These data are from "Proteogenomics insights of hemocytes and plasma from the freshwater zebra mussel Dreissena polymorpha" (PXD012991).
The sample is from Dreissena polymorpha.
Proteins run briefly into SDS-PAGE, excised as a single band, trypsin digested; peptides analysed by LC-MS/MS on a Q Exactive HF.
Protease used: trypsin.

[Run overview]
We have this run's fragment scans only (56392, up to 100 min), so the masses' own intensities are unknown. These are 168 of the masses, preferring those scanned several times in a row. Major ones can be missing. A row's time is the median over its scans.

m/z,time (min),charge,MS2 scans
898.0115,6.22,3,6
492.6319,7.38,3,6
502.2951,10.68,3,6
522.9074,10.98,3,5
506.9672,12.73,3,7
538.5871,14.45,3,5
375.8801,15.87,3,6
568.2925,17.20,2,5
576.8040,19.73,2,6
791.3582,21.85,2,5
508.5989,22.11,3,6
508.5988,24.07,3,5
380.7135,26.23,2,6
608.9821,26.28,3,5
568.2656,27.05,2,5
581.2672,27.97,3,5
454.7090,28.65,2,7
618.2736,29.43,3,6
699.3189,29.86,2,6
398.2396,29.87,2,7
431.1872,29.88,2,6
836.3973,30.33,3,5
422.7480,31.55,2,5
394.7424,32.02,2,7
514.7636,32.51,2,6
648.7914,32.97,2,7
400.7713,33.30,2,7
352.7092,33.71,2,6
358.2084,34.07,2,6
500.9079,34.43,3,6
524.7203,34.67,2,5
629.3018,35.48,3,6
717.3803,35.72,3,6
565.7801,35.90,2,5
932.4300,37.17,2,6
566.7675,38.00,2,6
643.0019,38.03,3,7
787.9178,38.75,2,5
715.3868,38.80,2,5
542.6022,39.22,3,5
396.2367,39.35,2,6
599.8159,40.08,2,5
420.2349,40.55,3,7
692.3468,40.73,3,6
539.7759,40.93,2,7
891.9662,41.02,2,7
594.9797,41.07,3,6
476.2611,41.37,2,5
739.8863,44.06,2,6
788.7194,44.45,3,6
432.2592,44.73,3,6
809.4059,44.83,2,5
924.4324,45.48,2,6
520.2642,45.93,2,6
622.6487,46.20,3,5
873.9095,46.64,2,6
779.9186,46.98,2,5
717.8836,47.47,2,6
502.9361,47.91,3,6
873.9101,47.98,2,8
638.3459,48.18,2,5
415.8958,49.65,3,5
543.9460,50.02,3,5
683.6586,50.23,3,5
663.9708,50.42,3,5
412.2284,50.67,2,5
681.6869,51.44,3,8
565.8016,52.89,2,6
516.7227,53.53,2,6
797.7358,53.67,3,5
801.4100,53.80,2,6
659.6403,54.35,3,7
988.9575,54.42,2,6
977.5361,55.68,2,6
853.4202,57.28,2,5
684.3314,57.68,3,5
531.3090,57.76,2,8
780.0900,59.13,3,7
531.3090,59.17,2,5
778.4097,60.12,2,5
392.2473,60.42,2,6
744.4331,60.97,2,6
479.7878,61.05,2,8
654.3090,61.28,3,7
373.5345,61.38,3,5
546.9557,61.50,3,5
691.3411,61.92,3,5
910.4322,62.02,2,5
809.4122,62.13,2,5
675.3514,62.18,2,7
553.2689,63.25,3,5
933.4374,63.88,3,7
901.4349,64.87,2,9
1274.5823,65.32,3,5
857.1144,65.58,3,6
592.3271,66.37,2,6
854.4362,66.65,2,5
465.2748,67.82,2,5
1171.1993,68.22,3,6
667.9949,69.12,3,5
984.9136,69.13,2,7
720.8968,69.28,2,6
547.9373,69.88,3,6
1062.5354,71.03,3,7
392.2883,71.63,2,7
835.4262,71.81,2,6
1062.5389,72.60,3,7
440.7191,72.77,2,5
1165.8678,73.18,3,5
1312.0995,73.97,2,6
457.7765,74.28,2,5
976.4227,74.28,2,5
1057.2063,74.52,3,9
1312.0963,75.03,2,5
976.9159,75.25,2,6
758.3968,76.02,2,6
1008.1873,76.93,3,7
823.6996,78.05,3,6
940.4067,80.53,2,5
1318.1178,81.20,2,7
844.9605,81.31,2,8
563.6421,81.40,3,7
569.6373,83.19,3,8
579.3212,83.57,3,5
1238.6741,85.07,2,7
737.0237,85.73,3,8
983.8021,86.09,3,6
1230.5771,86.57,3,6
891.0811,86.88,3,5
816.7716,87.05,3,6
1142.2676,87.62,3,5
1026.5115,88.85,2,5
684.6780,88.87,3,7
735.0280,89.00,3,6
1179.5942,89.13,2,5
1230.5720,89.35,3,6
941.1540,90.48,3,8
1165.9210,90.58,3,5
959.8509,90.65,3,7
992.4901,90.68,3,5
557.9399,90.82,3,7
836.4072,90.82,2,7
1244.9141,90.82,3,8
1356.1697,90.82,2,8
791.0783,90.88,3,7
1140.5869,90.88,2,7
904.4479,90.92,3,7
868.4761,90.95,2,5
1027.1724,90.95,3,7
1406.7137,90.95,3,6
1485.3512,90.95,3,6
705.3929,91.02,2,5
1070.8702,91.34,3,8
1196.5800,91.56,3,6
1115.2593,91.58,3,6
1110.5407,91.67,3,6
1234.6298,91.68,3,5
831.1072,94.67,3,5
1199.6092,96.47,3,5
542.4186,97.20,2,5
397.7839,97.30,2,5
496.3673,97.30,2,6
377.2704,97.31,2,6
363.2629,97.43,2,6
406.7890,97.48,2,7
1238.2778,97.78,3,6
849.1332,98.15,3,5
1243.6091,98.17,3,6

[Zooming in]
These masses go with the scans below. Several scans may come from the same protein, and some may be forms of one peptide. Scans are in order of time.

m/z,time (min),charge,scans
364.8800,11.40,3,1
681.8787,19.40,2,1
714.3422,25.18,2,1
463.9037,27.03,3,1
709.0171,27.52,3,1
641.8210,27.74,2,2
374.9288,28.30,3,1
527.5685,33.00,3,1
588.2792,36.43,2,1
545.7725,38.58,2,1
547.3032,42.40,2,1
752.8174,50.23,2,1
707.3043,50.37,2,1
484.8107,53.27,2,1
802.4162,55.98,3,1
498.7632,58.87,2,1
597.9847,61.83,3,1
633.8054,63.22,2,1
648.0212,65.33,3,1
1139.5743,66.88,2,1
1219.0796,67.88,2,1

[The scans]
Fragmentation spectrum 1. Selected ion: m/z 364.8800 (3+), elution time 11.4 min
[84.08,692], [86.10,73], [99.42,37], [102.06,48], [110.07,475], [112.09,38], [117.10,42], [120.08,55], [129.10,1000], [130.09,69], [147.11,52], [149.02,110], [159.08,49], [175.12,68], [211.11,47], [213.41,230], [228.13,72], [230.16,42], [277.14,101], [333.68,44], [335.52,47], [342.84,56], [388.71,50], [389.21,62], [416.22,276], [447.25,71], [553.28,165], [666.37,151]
Fragment annotation:
- 175.12: y1
- 416.22: y4
- 553.28: y5
- 277.14: y5(2+)
- 666.37: y6
- 333.68: y6(2+)
- 447.25: y8(2+)
- 388.71: y7-18(2+)
- 389.21: y7-17(2+)
- 84.08: imm. K-17
- 86.10: imm. L/I
- 110.07: imm. H
- 112.09: imm. R-17
Assignment: AKVQLHSGPR (99%)
Protein: Uncharacterized protein (DPMN_094886, A0A9D4L5H9)

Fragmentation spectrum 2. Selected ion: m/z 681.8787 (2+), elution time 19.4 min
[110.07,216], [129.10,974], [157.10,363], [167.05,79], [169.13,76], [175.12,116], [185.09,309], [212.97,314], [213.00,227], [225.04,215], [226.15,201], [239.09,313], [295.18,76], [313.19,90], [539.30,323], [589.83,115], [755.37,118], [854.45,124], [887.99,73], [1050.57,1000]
Fragment annotation:
- 175.12: y1
- 539.30: y4
- 755.37: y6
- 854.45: y7
- 1050.57: y9
- 589.83: y10(2+)
- 185.09: b2
- 313.19: b3
- 295.18: b3-18
- 157.10: a2
- 226.15: int PK
- 110.07: imm. H
Assignment: SPKPVVTDHNLR (99%)
Protein: All-trans-retinol 13,14-reductase (DPMN_007008, A0A9D4MVQ0)

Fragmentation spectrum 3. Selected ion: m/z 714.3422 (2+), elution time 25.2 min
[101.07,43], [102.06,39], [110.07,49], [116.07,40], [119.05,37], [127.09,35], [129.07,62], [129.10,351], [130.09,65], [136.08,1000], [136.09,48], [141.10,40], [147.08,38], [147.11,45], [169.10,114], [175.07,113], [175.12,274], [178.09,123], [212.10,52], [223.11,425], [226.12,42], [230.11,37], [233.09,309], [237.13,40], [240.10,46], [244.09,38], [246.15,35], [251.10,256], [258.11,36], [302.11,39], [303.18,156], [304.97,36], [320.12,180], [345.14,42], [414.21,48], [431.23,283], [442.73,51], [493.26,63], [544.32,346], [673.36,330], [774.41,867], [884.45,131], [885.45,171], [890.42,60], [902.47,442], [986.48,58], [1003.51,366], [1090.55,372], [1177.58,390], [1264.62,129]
Fragment annotation: no assignments
Assignment: unidentified

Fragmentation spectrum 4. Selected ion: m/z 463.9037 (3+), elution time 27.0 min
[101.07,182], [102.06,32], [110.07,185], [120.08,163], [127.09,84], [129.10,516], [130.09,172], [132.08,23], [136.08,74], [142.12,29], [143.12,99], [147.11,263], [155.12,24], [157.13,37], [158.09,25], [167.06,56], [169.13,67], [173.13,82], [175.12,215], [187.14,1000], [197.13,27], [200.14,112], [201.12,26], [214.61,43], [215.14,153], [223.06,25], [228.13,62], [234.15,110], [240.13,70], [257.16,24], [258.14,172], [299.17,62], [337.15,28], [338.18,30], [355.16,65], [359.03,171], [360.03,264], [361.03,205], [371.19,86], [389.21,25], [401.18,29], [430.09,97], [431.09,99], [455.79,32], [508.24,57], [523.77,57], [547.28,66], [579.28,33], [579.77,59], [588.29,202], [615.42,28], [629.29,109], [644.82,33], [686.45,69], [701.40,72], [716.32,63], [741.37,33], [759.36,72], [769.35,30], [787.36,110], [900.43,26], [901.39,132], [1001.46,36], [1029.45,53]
Fragment annotation:
- 147.11: y1
- 389.21: y3
- 547.28: y5
- 523.77: y9(2+)
- 588.29: y10(2+)
- 644.82: y11(2+)
- 215.14: b2
- 129.10: y1-18
- 130.09: y1-17
- 257.16: y2-18
- 258.14: y2-17
- 579.28: y10-18(2+)
- 579.77: y10-17(2+)
- 197.13: b2-18
- 187.14: a2
- 401.18: int EDR
- 101.07: imm. Q
- 102.06: imm. E
Assignment: TLEDRIDSANQK (99%)
Protein: Uncharacterized protein (DPMN_094886, A0A9D4L5H9)

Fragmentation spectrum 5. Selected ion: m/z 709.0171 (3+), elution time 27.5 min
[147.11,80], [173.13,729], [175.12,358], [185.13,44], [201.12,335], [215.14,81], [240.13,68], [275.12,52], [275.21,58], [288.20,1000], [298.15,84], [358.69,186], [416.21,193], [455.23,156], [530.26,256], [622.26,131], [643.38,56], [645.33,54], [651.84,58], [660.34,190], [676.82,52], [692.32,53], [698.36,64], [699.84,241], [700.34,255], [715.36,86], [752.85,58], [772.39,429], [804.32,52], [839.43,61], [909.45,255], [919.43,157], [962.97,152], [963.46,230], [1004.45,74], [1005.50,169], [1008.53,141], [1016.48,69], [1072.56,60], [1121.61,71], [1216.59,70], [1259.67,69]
Fragment annotation:
- 175.12: y1
- 288.20: y2
- 715.36: y6
- 772.39: y7
- 909.45: y8
- 455.23: y8(2+)
- 1008.53: y9
- 1121.61: y10
- 698.36: y12(2+)
- 839.43: y15(2+)
- 962.97: y17(2+)
- 201.12: b2
- 1004.45: b9
- 1216.59: b11
- 919.43: b17(2+)
- 173.13: a2
- 275.12: int HH
- 963.46: y17(2+)+i
Assignment: SLSC[Carbamidomethyl]GPQHHLVHGPNTDLR (99%)
Protein: WW domain-containing protein (DPMN_047858, A0A9D4DAH9)

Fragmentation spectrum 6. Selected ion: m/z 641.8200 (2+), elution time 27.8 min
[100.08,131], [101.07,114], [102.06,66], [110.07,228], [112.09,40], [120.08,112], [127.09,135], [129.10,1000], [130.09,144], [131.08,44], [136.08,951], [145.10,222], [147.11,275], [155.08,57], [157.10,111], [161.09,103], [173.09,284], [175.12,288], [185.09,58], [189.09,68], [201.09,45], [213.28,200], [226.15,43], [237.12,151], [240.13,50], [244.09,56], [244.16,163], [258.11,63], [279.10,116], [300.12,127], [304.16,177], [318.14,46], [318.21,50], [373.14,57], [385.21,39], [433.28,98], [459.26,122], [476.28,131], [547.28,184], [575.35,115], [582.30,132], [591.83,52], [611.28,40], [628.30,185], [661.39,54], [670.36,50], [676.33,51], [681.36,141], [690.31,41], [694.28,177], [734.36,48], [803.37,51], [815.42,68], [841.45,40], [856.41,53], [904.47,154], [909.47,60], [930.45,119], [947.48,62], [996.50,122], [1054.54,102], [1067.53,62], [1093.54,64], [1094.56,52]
Fragment annotation: no assignments
Assignment: not identified

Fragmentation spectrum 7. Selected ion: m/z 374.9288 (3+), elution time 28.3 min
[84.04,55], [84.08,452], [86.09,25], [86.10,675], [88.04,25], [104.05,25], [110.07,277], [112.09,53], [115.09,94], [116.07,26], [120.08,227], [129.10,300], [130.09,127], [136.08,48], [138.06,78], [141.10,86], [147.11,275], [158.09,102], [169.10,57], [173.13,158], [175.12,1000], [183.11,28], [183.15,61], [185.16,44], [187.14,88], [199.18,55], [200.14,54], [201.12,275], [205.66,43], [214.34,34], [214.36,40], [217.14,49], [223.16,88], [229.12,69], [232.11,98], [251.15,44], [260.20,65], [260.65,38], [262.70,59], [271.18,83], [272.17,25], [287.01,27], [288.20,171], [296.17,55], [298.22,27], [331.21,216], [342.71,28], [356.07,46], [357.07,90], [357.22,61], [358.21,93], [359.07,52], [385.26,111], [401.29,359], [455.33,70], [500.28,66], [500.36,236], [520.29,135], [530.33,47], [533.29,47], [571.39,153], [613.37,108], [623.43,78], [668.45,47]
Fragment annotation:
- 175.12: y1
- 288.20: y2
- 401.29: y3
- 500.36: y4
- 571.39: y5
- 668.45: y6
- 129.10: b2(2+)
- 455.33: b4
- 623.43: b6
- 158.09: y1-17
- 271.18: y2-17
- 141.10: int PA-28
- 169.10: int PA
- 84.08: imm. K-17
- 86.10: imm. L/I
- 112.09: imm. R-17
Assignment: KKVVPAVIIR (99%)
Protein: Large ribosomal subunit protein uL14 (DPMN_058210, A0A9D4C1P8)

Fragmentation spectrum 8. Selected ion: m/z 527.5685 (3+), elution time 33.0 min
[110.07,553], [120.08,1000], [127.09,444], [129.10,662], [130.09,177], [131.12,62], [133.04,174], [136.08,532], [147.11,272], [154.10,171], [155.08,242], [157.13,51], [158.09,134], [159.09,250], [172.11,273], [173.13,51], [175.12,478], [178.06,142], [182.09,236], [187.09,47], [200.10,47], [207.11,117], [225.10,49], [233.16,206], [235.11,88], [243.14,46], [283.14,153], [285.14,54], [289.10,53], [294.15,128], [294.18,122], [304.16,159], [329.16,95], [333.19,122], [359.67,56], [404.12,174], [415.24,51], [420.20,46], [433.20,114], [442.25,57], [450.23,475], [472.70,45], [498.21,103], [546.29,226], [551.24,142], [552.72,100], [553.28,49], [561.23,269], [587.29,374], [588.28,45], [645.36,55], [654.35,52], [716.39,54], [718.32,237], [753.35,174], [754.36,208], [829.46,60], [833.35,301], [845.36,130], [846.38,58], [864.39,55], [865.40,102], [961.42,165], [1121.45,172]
Fragment annotation:
- 175.12: y1
- 450.23: y4
- 587.29: y5
- 294.15: y5(2+)
- 718.32: y6
- 359.67: y6(2+)
- 833.35: y7
- 961.42: y8
- 1121.45: y9
- 561.23: y9(2+)
- 200.10: b2
- 158.09: y1-17
- 433.20: y4-17
- 285.14: y5-18(2+)
- 472.70: y8-17(2+)
- 552.72: y9-17(2+)
- 182.09: b2-18
- 329.16: b3-18
- 442.25: b4-18
- 845.36: b7-18
- 172.11: a2
- 225.10: int HS
- 289.10: int C[Carbamidomethyl]Q
- 404.12: int C[Carbamidomethyl]QD
- 110.07: imm. H
- 120.08: imm. F
- 133.04: imm. C(cam)
Assignment: QAFIC[Carbamidomethyl]QDMHSTSR (99%)
Protein: C-type lectin domain-containing protein (DPMN_056007, A0A9D4HSS4)

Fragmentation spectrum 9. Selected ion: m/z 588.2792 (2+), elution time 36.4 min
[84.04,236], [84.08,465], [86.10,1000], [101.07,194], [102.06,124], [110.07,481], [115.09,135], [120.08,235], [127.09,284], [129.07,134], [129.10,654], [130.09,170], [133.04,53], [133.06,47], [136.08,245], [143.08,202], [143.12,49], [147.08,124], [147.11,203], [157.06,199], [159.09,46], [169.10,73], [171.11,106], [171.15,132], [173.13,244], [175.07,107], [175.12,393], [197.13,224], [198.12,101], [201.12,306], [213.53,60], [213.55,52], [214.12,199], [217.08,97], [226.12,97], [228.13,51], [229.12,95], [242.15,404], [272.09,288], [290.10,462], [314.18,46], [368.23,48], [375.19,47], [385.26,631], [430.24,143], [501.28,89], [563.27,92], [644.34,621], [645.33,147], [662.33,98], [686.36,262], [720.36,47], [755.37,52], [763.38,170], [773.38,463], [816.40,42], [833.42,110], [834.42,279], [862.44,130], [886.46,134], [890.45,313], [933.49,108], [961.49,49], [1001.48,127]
Fragment annotation:
- 175.12: y1
- 385.26: y3
- 644.34: y6
- 773.38: y7
- 886.46: y8
- 1001.48: y9
- 175.07: b2
- 290.10: b3
- 368.23: y3-17
- 755.37: y7-18
- 157.06: b2-18
- 272.09: b3-18
- 147.08: a2
- 84.04: imm. E-18
- 86.10: imm. L/I
- 102.06: imm. E
Assignment: SSDLEGSDPIR (99%)
Protein: RHD domain-containing protein (DPMN_096311, A0A9D4L9H9)

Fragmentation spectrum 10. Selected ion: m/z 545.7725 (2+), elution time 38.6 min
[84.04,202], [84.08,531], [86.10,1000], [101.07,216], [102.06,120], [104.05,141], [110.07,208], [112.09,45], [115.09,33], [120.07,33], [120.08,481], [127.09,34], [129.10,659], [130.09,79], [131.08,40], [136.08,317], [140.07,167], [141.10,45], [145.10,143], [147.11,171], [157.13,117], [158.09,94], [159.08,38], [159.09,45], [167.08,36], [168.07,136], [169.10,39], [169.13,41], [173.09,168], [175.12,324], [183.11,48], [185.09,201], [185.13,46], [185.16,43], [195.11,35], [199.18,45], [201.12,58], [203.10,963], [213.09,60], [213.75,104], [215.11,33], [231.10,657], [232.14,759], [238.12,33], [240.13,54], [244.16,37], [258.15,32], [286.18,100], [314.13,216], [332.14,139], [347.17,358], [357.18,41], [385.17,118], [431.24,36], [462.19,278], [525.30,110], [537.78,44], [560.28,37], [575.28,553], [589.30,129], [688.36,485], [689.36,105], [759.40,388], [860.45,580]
Fragment annotation:
- 175.12: y1
- 232.14: y2
- 347.17: y3
- 462.19: y4
- 575.28: y5
- 688.36: y6
- 759.40: y7
- 860.45: y8
- 231.10: b2
- 332.14: b3
- 158.09: y1-17
- 215.11: y2-17
- 213.09: b2-18
- 314.13: b3-18
- 385.17: b4-18
- 203.10: a2
- 145.10: int TA-28
- 157.13: int AL-28
- 173.09: int TA
- 185.13: int AL
- 286.18: int TAL
- 84.04: imm. E-18
- 86.10: imm. L/I
- 102.06: imm. E
- 112.09: imm. R-17
Assignment: TETALLDDGR (99%)
Protein: Uncharacterized protein (DPMN_094886, A0A9D4L5H9)

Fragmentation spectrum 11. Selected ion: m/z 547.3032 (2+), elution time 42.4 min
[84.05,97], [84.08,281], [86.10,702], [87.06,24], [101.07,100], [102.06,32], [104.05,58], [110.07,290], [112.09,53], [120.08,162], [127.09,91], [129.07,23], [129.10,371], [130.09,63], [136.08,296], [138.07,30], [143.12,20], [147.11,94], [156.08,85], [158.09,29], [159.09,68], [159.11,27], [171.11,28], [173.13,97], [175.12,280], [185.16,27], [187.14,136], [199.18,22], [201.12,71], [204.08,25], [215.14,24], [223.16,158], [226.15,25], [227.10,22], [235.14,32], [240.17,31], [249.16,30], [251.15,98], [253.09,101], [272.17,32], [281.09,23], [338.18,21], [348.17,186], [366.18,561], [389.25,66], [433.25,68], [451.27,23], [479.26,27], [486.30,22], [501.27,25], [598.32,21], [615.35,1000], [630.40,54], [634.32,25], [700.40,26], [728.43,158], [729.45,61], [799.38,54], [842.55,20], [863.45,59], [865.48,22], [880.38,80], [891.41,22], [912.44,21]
Fragment annotation:
- 175.12: y1
- 389.25: y3
- 615.35: y5
- 728.43: y6
- 865.48: y7
- 433.25: y7(2+)
- 366.18: b3
- 479.26: b4
- 158.09: y1-17
- 501.27: y4-17
- 598.32: y5-17
- 348.17: b3-18
- 201.12: a2
- 338.18: a3
- 451.27: a4
- 187.14: int LT-28
- 215.14: int LT
- 223.16: int HI-28
- 227.10: int PE
- 251.15: int HI
- 253.09: int DH
- 84.05: imm. E-18
- 86.10: imm. L/I
- 102.06: imm. E
- 110.07: imm. H
- 112.09: imm. R-17
Assignment: LDHIPELTR (99%)
Protein: Uncharacterized protein (DPMN_094886, A0A9D4L5H9)

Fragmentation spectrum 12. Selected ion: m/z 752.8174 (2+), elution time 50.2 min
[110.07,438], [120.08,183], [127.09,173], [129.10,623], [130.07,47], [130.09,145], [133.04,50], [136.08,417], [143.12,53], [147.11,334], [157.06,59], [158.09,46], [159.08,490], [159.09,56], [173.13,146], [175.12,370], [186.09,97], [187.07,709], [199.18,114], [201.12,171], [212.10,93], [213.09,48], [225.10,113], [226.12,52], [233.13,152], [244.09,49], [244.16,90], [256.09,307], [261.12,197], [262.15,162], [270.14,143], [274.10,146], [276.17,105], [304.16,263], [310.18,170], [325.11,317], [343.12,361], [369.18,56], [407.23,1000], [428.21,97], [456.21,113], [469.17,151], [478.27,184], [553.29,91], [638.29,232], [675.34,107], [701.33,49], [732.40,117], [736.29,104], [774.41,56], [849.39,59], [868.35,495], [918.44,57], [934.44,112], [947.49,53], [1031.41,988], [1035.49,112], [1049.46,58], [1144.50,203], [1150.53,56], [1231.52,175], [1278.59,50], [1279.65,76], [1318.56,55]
Fragment annotation:
- 147.11: y1
- 310.18: y2
- 407.23: y3
- 478.27: y4
- 638.29: y5
- 868.35: y7
- 1031.41: y8
- 1144.50: y9
- 1231.52: y10
- 1318.56: y11
- 187.07: b2
- 274.10: b3
- 129.10: y1-18
- 130.09: y1-17
- 736.29: y6-17
- 256.09: b3-18
- 343.12: b4-18
- 456.21: b5-18
- 159.08: a2
- 173.13: int SL-28
- 201.12: int SL
- 233.13: int PY-28
- 261.12: int PY
- 133.04: imm. C(cam)
- 136.08: imm. Y
Assignment: DASSLYDDC[Carbamidomethyl]APYK (99%)
Protein: Cell cycle control protein 50A (DPMN_033938, A0A9D4RKD8)

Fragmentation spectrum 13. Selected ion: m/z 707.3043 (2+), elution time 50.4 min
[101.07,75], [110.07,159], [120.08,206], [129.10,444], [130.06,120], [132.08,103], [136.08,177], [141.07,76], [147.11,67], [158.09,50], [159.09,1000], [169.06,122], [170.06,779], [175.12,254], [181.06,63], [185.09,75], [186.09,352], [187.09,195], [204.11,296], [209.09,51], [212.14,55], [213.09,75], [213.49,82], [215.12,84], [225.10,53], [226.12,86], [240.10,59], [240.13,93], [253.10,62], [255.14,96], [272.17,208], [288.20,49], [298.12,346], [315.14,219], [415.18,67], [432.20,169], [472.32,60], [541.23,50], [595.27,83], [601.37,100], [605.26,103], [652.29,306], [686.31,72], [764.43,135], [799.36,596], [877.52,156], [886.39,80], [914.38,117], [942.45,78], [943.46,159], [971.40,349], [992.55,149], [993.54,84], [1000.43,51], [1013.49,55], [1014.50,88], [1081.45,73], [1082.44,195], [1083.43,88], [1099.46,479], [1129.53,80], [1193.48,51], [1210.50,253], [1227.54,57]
Fragment annotation:
- 175.12: y1
- 272.17: y2
- 432.20: y3
- 595.27: y4
- 652.29: y5
- 799.36: y6
- 914.38: y7
- 971.40: y8
- 1099.46: y9
- 315.14: b2
- 158.09: y1-17
- 255.14: y2-17
- 415.18: y3-17
- 1081.45: y9-18
- 1082.44: y9-17
- 541.23: y9-18(2+)
- 1210.50: y10-17
- 605.26: y10-18(2+)
- 298.12: b2-17
- 186.09: int QG
- 101.07: imm. Q
- 120.08: imm. F
- 136.08: imm. Y
- 159.09: imm. W
Assignment: WQQGDFGYC[Carbamidomethyl]PR (99%)
Protein: Casein kinase II subunit beta (DPMN_154054, A0A9D4J5D4)

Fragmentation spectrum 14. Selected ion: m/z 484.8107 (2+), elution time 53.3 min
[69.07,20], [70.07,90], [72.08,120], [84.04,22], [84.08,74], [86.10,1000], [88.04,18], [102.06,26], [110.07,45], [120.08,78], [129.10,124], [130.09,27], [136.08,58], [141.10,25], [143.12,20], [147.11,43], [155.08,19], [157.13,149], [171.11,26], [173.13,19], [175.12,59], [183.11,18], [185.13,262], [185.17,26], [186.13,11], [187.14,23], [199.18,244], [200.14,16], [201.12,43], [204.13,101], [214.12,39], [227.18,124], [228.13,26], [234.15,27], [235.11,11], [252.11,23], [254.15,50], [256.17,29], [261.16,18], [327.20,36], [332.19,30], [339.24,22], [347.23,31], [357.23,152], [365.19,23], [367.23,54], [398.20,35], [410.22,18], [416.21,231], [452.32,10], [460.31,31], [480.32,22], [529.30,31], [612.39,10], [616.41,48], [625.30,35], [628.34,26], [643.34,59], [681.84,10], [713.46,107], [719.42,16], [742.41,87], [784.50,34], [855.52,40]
Fragment annotation:
- 147.11: y1
- 234.15: y2
- 347.23: y3
- 460.31: y4
- 616.41: y6
- 713.46: y7
- 357.23: y7(2+)
- 784.50: y8
- 185.13: b2
- 256.17: b3
- 129.10: y1-18
- 130.09: y1-17
- 157.13: a2
- 155.08: int PG
- 173.13: int LS-28
- 183.11: int LS-18
- 201.12: int LS
- 254.15: int PGV
- 367.23: int PGVL
- 480.32: int PGVLL
- 70.07: imm. P
- 72.08: imm. V
- 84.08: imm. K-17
- 86.10: imm. L/I
Assignment: IAAPGVLLSK (99%)
Protein: RRM domain-containing protein (DPMN_026010, A0A9D4LSF1)
Probably co-isolated: ILVNLPDGK, charge 2, m/z 484.79; its peaks: y2 204.13, b2 227.18, y4 416.21, y5 529.30, y6 643.34, y7 742.41

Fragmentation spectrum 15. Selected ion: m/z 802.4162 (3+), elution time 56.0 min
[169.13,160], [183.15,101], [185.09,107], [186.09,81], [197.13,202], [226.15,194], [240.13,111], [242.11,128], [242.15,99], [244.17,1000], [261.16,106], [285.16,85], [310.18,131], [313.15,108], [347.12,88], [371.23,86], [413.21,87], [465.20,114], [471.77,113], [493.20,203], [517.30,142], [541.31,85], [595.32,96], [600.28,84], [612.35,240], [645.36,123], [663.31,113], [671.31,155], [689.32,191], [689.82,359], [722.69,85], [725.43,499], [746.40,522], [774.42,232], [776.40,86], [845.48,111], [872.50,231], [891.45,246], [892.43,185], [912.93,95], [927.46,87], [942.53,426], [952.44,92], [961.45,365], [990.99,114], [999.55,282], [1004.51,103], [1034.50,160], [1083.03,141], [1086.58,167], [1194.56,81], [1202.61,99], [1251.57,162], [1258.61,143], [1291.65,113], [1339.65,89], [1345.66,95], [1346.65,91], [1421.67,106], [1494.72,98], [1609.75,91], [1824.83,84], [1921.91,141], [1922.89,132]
Fragment annotation:
- 517.30: y4
- 645.36: y5
- 746.40: y6
- 845.48: y7
- 942.53: y8
- 471.77: y8(2+)
- 999.55: y9
- 1086.58: y10
- 1258.61: y12
- 1345.66: y13
- 541.31: b5
- 612.35: b6
- 725.43: b7
- 872.50: b8
- 371.23: y3-17
- 595.32: b6-17
- 242.11: int SGP
- 347.12: int SSGD
- 413.21: int ANNL
Assignment: KANNLAIFTSSGDSGPVTQEQLK (99%)
Protein: RHD domain-containing protein (DPMN_096311, A0A9D4L9H9)

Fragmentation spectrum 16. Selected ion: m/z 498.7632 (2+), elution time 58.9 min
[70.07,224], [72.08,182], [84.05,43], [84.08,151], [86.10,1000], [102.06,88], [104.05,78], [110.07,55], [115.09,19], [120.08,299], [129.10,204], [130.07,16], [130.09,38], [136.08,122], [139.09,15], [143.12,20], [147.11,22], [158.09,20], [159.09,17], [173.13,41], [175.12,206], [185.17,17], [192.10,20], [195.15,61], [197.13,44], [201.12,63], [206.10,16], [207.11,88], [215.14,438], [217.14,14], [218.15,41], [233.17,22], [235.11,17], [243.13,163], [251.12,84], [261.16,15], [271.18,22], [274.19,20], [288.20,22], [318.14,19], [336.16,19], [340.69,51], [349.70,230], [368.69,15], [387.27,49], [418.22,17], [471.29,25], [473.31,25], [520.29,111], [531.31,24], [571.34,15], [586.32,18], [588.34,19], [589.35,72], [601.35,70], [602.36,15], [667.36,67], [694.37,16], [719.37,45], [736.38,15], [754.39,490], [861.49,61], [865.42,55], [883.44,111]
Fragment annotation:
- 175.12: y1
- 288.20: y2
- 520.29: y4
- 667.36: y5
- 754.39: y6
- 883.44: y7
- 243.13: b2
- 158.09: y1-17
- 271.18: y2-17
- 736.38: y6-18
- 368.69: y6-18(2+)
- 865.42: y7-18
- 215.14: a2
- 207.11: int SF-28
- 235.11: int SF
- 318.14: int SFT-18
- 336.16: int SFT
- 84.05: imm. E-18
- 86.10: imm. L/I
- 102.06: imm. E
- 104.05: imm. M
- 120.08: imm. F
Assignment: LESFTMLR (99%)
Protein: C-type lectin domain-containing protein (DPMN_056007, A0A9D4HSS4)

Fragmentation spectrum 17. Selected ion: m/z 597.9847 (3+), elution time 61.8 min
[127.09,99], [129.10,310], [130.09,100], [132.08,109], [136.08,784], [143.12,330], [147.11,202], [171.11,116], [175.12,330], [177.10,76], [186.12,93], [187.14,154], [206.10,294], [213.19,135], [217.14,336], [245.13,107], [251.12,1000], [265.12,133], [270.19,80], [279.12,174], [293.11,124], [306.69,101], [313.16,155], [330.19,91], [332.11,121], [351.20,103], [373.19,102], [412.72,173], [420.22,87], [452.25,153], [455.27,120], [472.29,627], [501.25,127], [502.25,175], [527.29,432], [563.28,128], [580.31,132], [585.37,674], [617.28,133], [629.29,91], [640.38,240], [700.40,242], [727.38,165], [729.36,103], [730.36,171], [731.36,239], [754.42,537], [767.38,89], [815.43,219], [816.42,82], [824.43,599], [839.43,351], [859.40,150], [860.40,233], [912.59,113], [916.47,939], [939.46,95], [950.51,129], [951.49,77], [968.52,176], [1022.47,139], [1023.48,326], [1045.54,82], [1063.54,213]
Fragment annotation:
- 147.11: y1
- 351.20: y3
- 452.25: y4
- 580.31: y5
- 727.38: y6
- 824.43: y7
- 412.72: y7(2+)
- 939.46: y8
- 270.19: b2
- 527.29: b4
- 640.38: b5
- 754.42: b6
- 968.52: b8
- 129.10: y1-18
- 130.09: y1-17
- 563.28: y5-17
- 127.09: b2-17(2+)
- 950.51: b8-18
- 951.49: b8-17
- 373.19: int PFQ
Assignment: LRQEINVDPFQTGFK (99%)
Protein: RHD domain-containing protein (DPMN_096311, A0A9D4L9H9)

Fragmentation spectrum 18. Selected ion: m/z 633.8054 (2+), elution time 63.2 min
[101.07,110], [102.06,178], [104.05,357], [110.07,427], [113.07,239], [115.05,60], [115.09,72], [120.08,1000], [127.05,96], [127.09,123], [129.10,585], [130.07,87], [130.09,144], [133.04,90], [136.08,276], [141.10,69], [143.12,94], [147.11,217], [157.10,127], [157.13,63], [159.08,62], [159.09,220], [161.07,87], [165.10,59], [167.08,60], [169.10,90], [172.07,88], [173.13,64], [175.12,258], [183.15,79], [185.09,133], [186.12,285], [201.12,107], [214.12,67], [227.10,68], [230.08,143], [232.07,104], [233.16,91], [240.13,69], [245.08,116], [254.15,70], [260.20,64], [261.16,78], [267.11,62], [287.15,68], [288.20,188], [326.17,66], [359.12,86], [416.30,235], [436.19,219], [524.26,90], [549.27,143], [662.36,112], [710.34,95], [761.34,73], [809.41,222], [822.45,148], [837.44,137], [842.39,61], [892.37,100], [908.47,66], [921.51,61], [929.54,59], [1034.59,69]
Fragment annotation:
- 147.11: y1
- 436.19: y3
- 549.27: y4
- 662.36: y5
- 809.41: y6
- 115.05: b2
- 230.08: b3
- 359.12: b4
- 129.10: y1-18
- 130.09: y1-17
- 102.06: imm. E
- 120.08: imm. F
- 133.04: imm. C(cam)
Assignment: GGDEVFLLC[Carbamidomethyl]EK (99%)
Protein: RHD domain-containing protein (DPMN_096311, A0A9D4L9H9)

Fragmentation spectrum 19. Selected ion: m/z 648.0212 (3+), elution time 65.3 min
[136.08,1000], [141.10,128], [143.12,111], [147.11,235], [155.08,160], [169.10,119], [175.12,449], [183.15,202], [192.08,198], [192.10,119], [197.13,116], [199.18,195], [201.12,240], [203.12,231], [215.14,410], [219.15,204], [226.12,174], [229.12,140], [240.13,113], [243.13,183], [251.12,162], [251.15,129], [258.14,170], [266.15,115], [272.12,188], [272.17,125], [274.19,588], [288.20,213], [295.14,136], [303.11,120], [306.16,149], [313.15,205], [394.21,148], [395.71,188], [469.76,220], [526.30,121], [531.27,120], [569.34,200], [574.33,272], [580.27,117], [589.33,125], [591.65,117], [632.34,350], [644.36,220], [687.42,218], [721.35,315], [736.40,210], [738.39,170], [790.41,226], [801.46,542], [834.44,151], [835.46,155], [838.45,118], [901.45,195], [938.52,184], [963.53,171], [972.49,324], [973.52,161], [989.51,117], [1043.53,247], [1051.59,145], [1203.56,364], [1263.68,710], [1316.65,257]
Fragment annotation:
- 175.12: y1
- 574.33: y5
- 687.42: y6
- 801.46: y7
- 938.52: y8
- 469.76: y8(2+)
- 1051.59: y9
- 526.30: y9(2+)
- 1263.68: y11
- 632.34: y11(2+)
- 143.12: a2
- 226.12: int PAG
- 266.15: int PPA
- 313.15: int PAGS
Assignment: LGPPAGSVPDIHNIANITR (90%)
Protein: RRM domain-containing protein (DPMN_026010, A0A9D4LSF1)
Probably co-isolated: IEGDVIIC[Carbamidomethyl]AAYSHELPR, charge 3, m/z 648.33; its peaks: b2 243.13, y2 272.17, y6 738.39, y7 901.45, y8 972.49, y9 1043.53, y10 1203.56, y11 1316.65

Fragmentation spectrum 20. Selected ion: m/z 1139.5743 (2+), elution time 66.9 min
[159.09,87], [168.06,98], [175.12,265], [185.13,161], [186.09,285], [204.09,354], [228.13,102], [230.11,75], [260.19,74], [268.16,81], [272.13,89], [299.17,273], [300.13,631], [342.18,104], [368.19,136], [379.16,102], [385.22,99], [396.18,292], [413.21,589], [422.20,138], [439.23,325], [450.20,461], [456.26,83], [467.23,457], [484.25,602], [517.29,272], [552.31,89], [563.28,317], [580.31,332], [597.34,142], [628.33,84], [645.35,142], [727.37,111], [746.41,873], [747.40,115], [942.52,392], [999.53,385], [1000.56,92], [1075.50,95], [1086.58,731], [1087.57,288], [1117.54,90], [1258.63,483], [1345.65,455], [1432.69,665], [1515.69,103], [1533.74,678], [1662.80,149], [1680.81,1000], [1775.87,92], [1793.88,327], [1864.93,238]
Fragment annotation:
- 260.19: y2
- 517.29: y4
- 645.35: y5
- 746.41: y6
- 942.52: y8
- 999.53: y9
- 1086.58: y10
- 1258.63: y12
- 1345.65: y13
- 1533.74: y15
- 1680.81: y16
- 1793.88: y17
- 1864.93: y18
- 186.09: b2
- 300.13: b3
- 413.21: b4
- 484.25: b5
- 597.34: b6
- 1432.69: b15
- 628.33: y5-17
- 1662.80: y16-18
- 1775.87: y17-18
- 396.18: b4-17
- 467.23: b5-17
- 580.31: b6-17
- 727.37: b7-17
- 272.13: a3
- 385.22: a4
- 456.26: a5
- 185.13: int LA
- 228.13: int NL
- 230.11: int TQ
- 299.17: int NLA
- 342.18: int NNL
Assignment: ANNLAIFTSSGDSGPVTQEQLK as its M+1 isotope (99%)
Protein: RHD domain-containing protein (DPMN_096311, A0A9D4L9H9)

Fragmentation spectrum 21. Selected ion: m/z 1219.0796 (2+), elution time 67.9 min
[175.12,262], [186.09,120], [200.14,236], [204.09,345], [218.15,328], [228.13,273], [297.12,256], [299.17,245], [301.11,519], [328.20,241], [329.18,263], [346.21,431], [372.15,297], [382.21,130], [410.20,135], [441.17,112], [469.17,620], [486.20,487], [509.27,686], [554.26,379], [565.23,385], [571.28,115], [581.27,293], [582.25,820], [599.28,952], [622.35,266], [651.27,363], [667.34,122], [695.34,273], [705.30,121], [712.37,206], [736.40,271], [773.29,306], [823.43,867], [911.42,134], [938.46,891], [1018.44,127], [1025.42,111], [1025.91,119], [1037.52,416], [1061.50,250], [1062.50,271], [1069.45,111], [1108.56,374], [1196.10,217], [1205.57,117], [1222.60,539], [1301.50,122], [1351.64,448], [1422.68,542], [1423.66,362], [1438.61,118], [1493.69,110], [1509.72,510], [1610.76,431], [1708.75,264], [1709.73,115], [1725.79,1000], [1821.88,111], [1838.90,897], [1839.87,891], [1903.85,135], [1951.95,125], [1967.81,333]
Fragment annotation:
- 218.15: y2
- 346.21: y3
- 509.27: y4
- 622.35: y5
- 736.40: y6
- 823.43: y7
- 938.46: y8
- 1037.52: y9
- 1108.56: y10
- 1222.60: y11
- 1351.64: y12
- 1422.68: y13
- 1509.72: y14
- 1610.76: y15
- 1725.79: y16
- 1838.90: y17
- 1951.95: y18
- 301.11: b3
- 372.15: b4
- 486.20: b5
- 599.28: b6
- 712.37: b7
- 200.14: y2-18
- 328.20: y3-18
- 329.18: y3-17
- 1205.57: y11-17
- 1708.75: y16-17
- 469.17: b5-17
- 581.27: b6-18
- 582.25: b6-17
- 695.34: b7-17
- 911.42: b9-17
- 571.28: a6
- 186.09: int AN
- 228.13: int NI
- 299.17: int ANI
Assignment: GDQANIIDTSAENAVDSNLYQAK (99%)
Protein: Uncharacterized protein (DPMN_094886, A0A9D4L5H9)

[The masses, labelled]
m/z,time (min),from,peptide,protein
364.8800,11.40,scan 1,AKVQLHSGPR,Uncharacterized protein (A0A9D4L5H9)
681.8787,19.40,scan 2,SPKPVVTDHNLR,"All-trans-retinol 13,14-reductase (A0A9D4MVQ0)"
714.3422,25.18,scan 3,unknown,-
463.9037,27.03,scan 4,TLEDRIDSANQK,Uncharacterized protein (A0A9D4L5H9)
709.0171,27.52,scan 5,SLSC[Carbamidomethyl]GPQHHLVHGPNTDLR,WW domain-containing protein (A0A9D4DAH9)
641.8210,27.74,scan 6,unknown,-
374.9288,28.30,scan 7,KKVVPAVIIR,Large ribosomal subunit protein uL14 (A0A9D4C1P8)
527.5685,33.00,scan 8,QAFIC[Carbamidomethyl]QDMHSTSR,C-type lectin domain-containing protein (A0A9D4HSS4)
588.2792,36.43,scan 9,SSDLEGSDPIR,RHD domain-containing protein (A0A9D4L9H9)
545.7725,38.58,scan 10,TETALLDDGR,Uncharacterized protein (A0A9D4L5H9)
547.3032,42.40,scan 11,LDHIPELTR,Uncharacterized protein (A0A9D4L5H9)
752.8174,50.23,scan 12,DASSLYDDC[Carbamidomethyl]APYK,Cell cycle control protein 50A (A0A9D4RKD8)
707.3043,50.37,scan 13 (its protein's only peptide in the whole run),WQQGDFGYC[Carbamidomethyl]PR,Casein kinase II subunit beta (A0A9D4J5D4) (rests on one peptide)
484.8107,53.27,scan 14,IAAPGVLLSK,RRM domain-containing protein (A0A9D4LSF1)
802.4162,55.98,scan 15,KANNLAIFTSSGDSGPVTQEQLK,RHD domain-containing protein (A0A9D4L9H9)
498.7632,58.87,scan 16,LESFTMLR,C-type lectin domain-containing protein (A0A9D4HSS4)
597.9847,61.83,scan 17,LRQEINVDPFQTGFK,RHD domain-containing protein (A0A9D4L9H9)
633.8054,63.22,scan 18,GGDEVFLLC[Carbamidomethyl]EK,RHD domain-containing protein (A0A9D4L9H9)
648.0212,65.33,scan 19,LGPPAGSVPDIHNIANITR,RRM domain-containing protein (A0A9D4LSF1)
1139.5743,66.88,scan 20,ANNLAIFTSSGDSGPVTQEQLK as its M+1 isotope,RHD domain-containing protein (A0A9D4L9H9)
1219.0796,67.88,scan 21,GDQANIIDTSAENAVDSNLYQAK,Uncharacterized protein (A0A9D4L5H9)

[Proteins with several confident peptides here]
- Scans 1, 4, 10, 11 and 21: 5 peptides of Uncharacterized protein (DPMN_094886, A0A9D4L5H9). These scans cover residues 63-72, 450-461, 504-513 and 521-552 of its 616 residues.
- Scans 8 and 16: 2 peptides of C-type lectin domain-containing protein (DPMN_056007, A0A9D4HSS4). These scans cover residues 51-58 and 138-150 of its 237 residues.
- Scans 9, 15, 17, 18 and 20: 5 peptides of RHD domain-containing protein (DPMN_096311, A0A9D4L9H9). These scans cover residues 184-198, 259-269, 331-341 and 361-383 of its 643 residues.
- Scans 14 and 19: 2 peptides of RRM domain-containing protein (DPMN_026010, A0A9D4LSF1). These scans cover residues 169-187 and 442-451 of its 610 residues.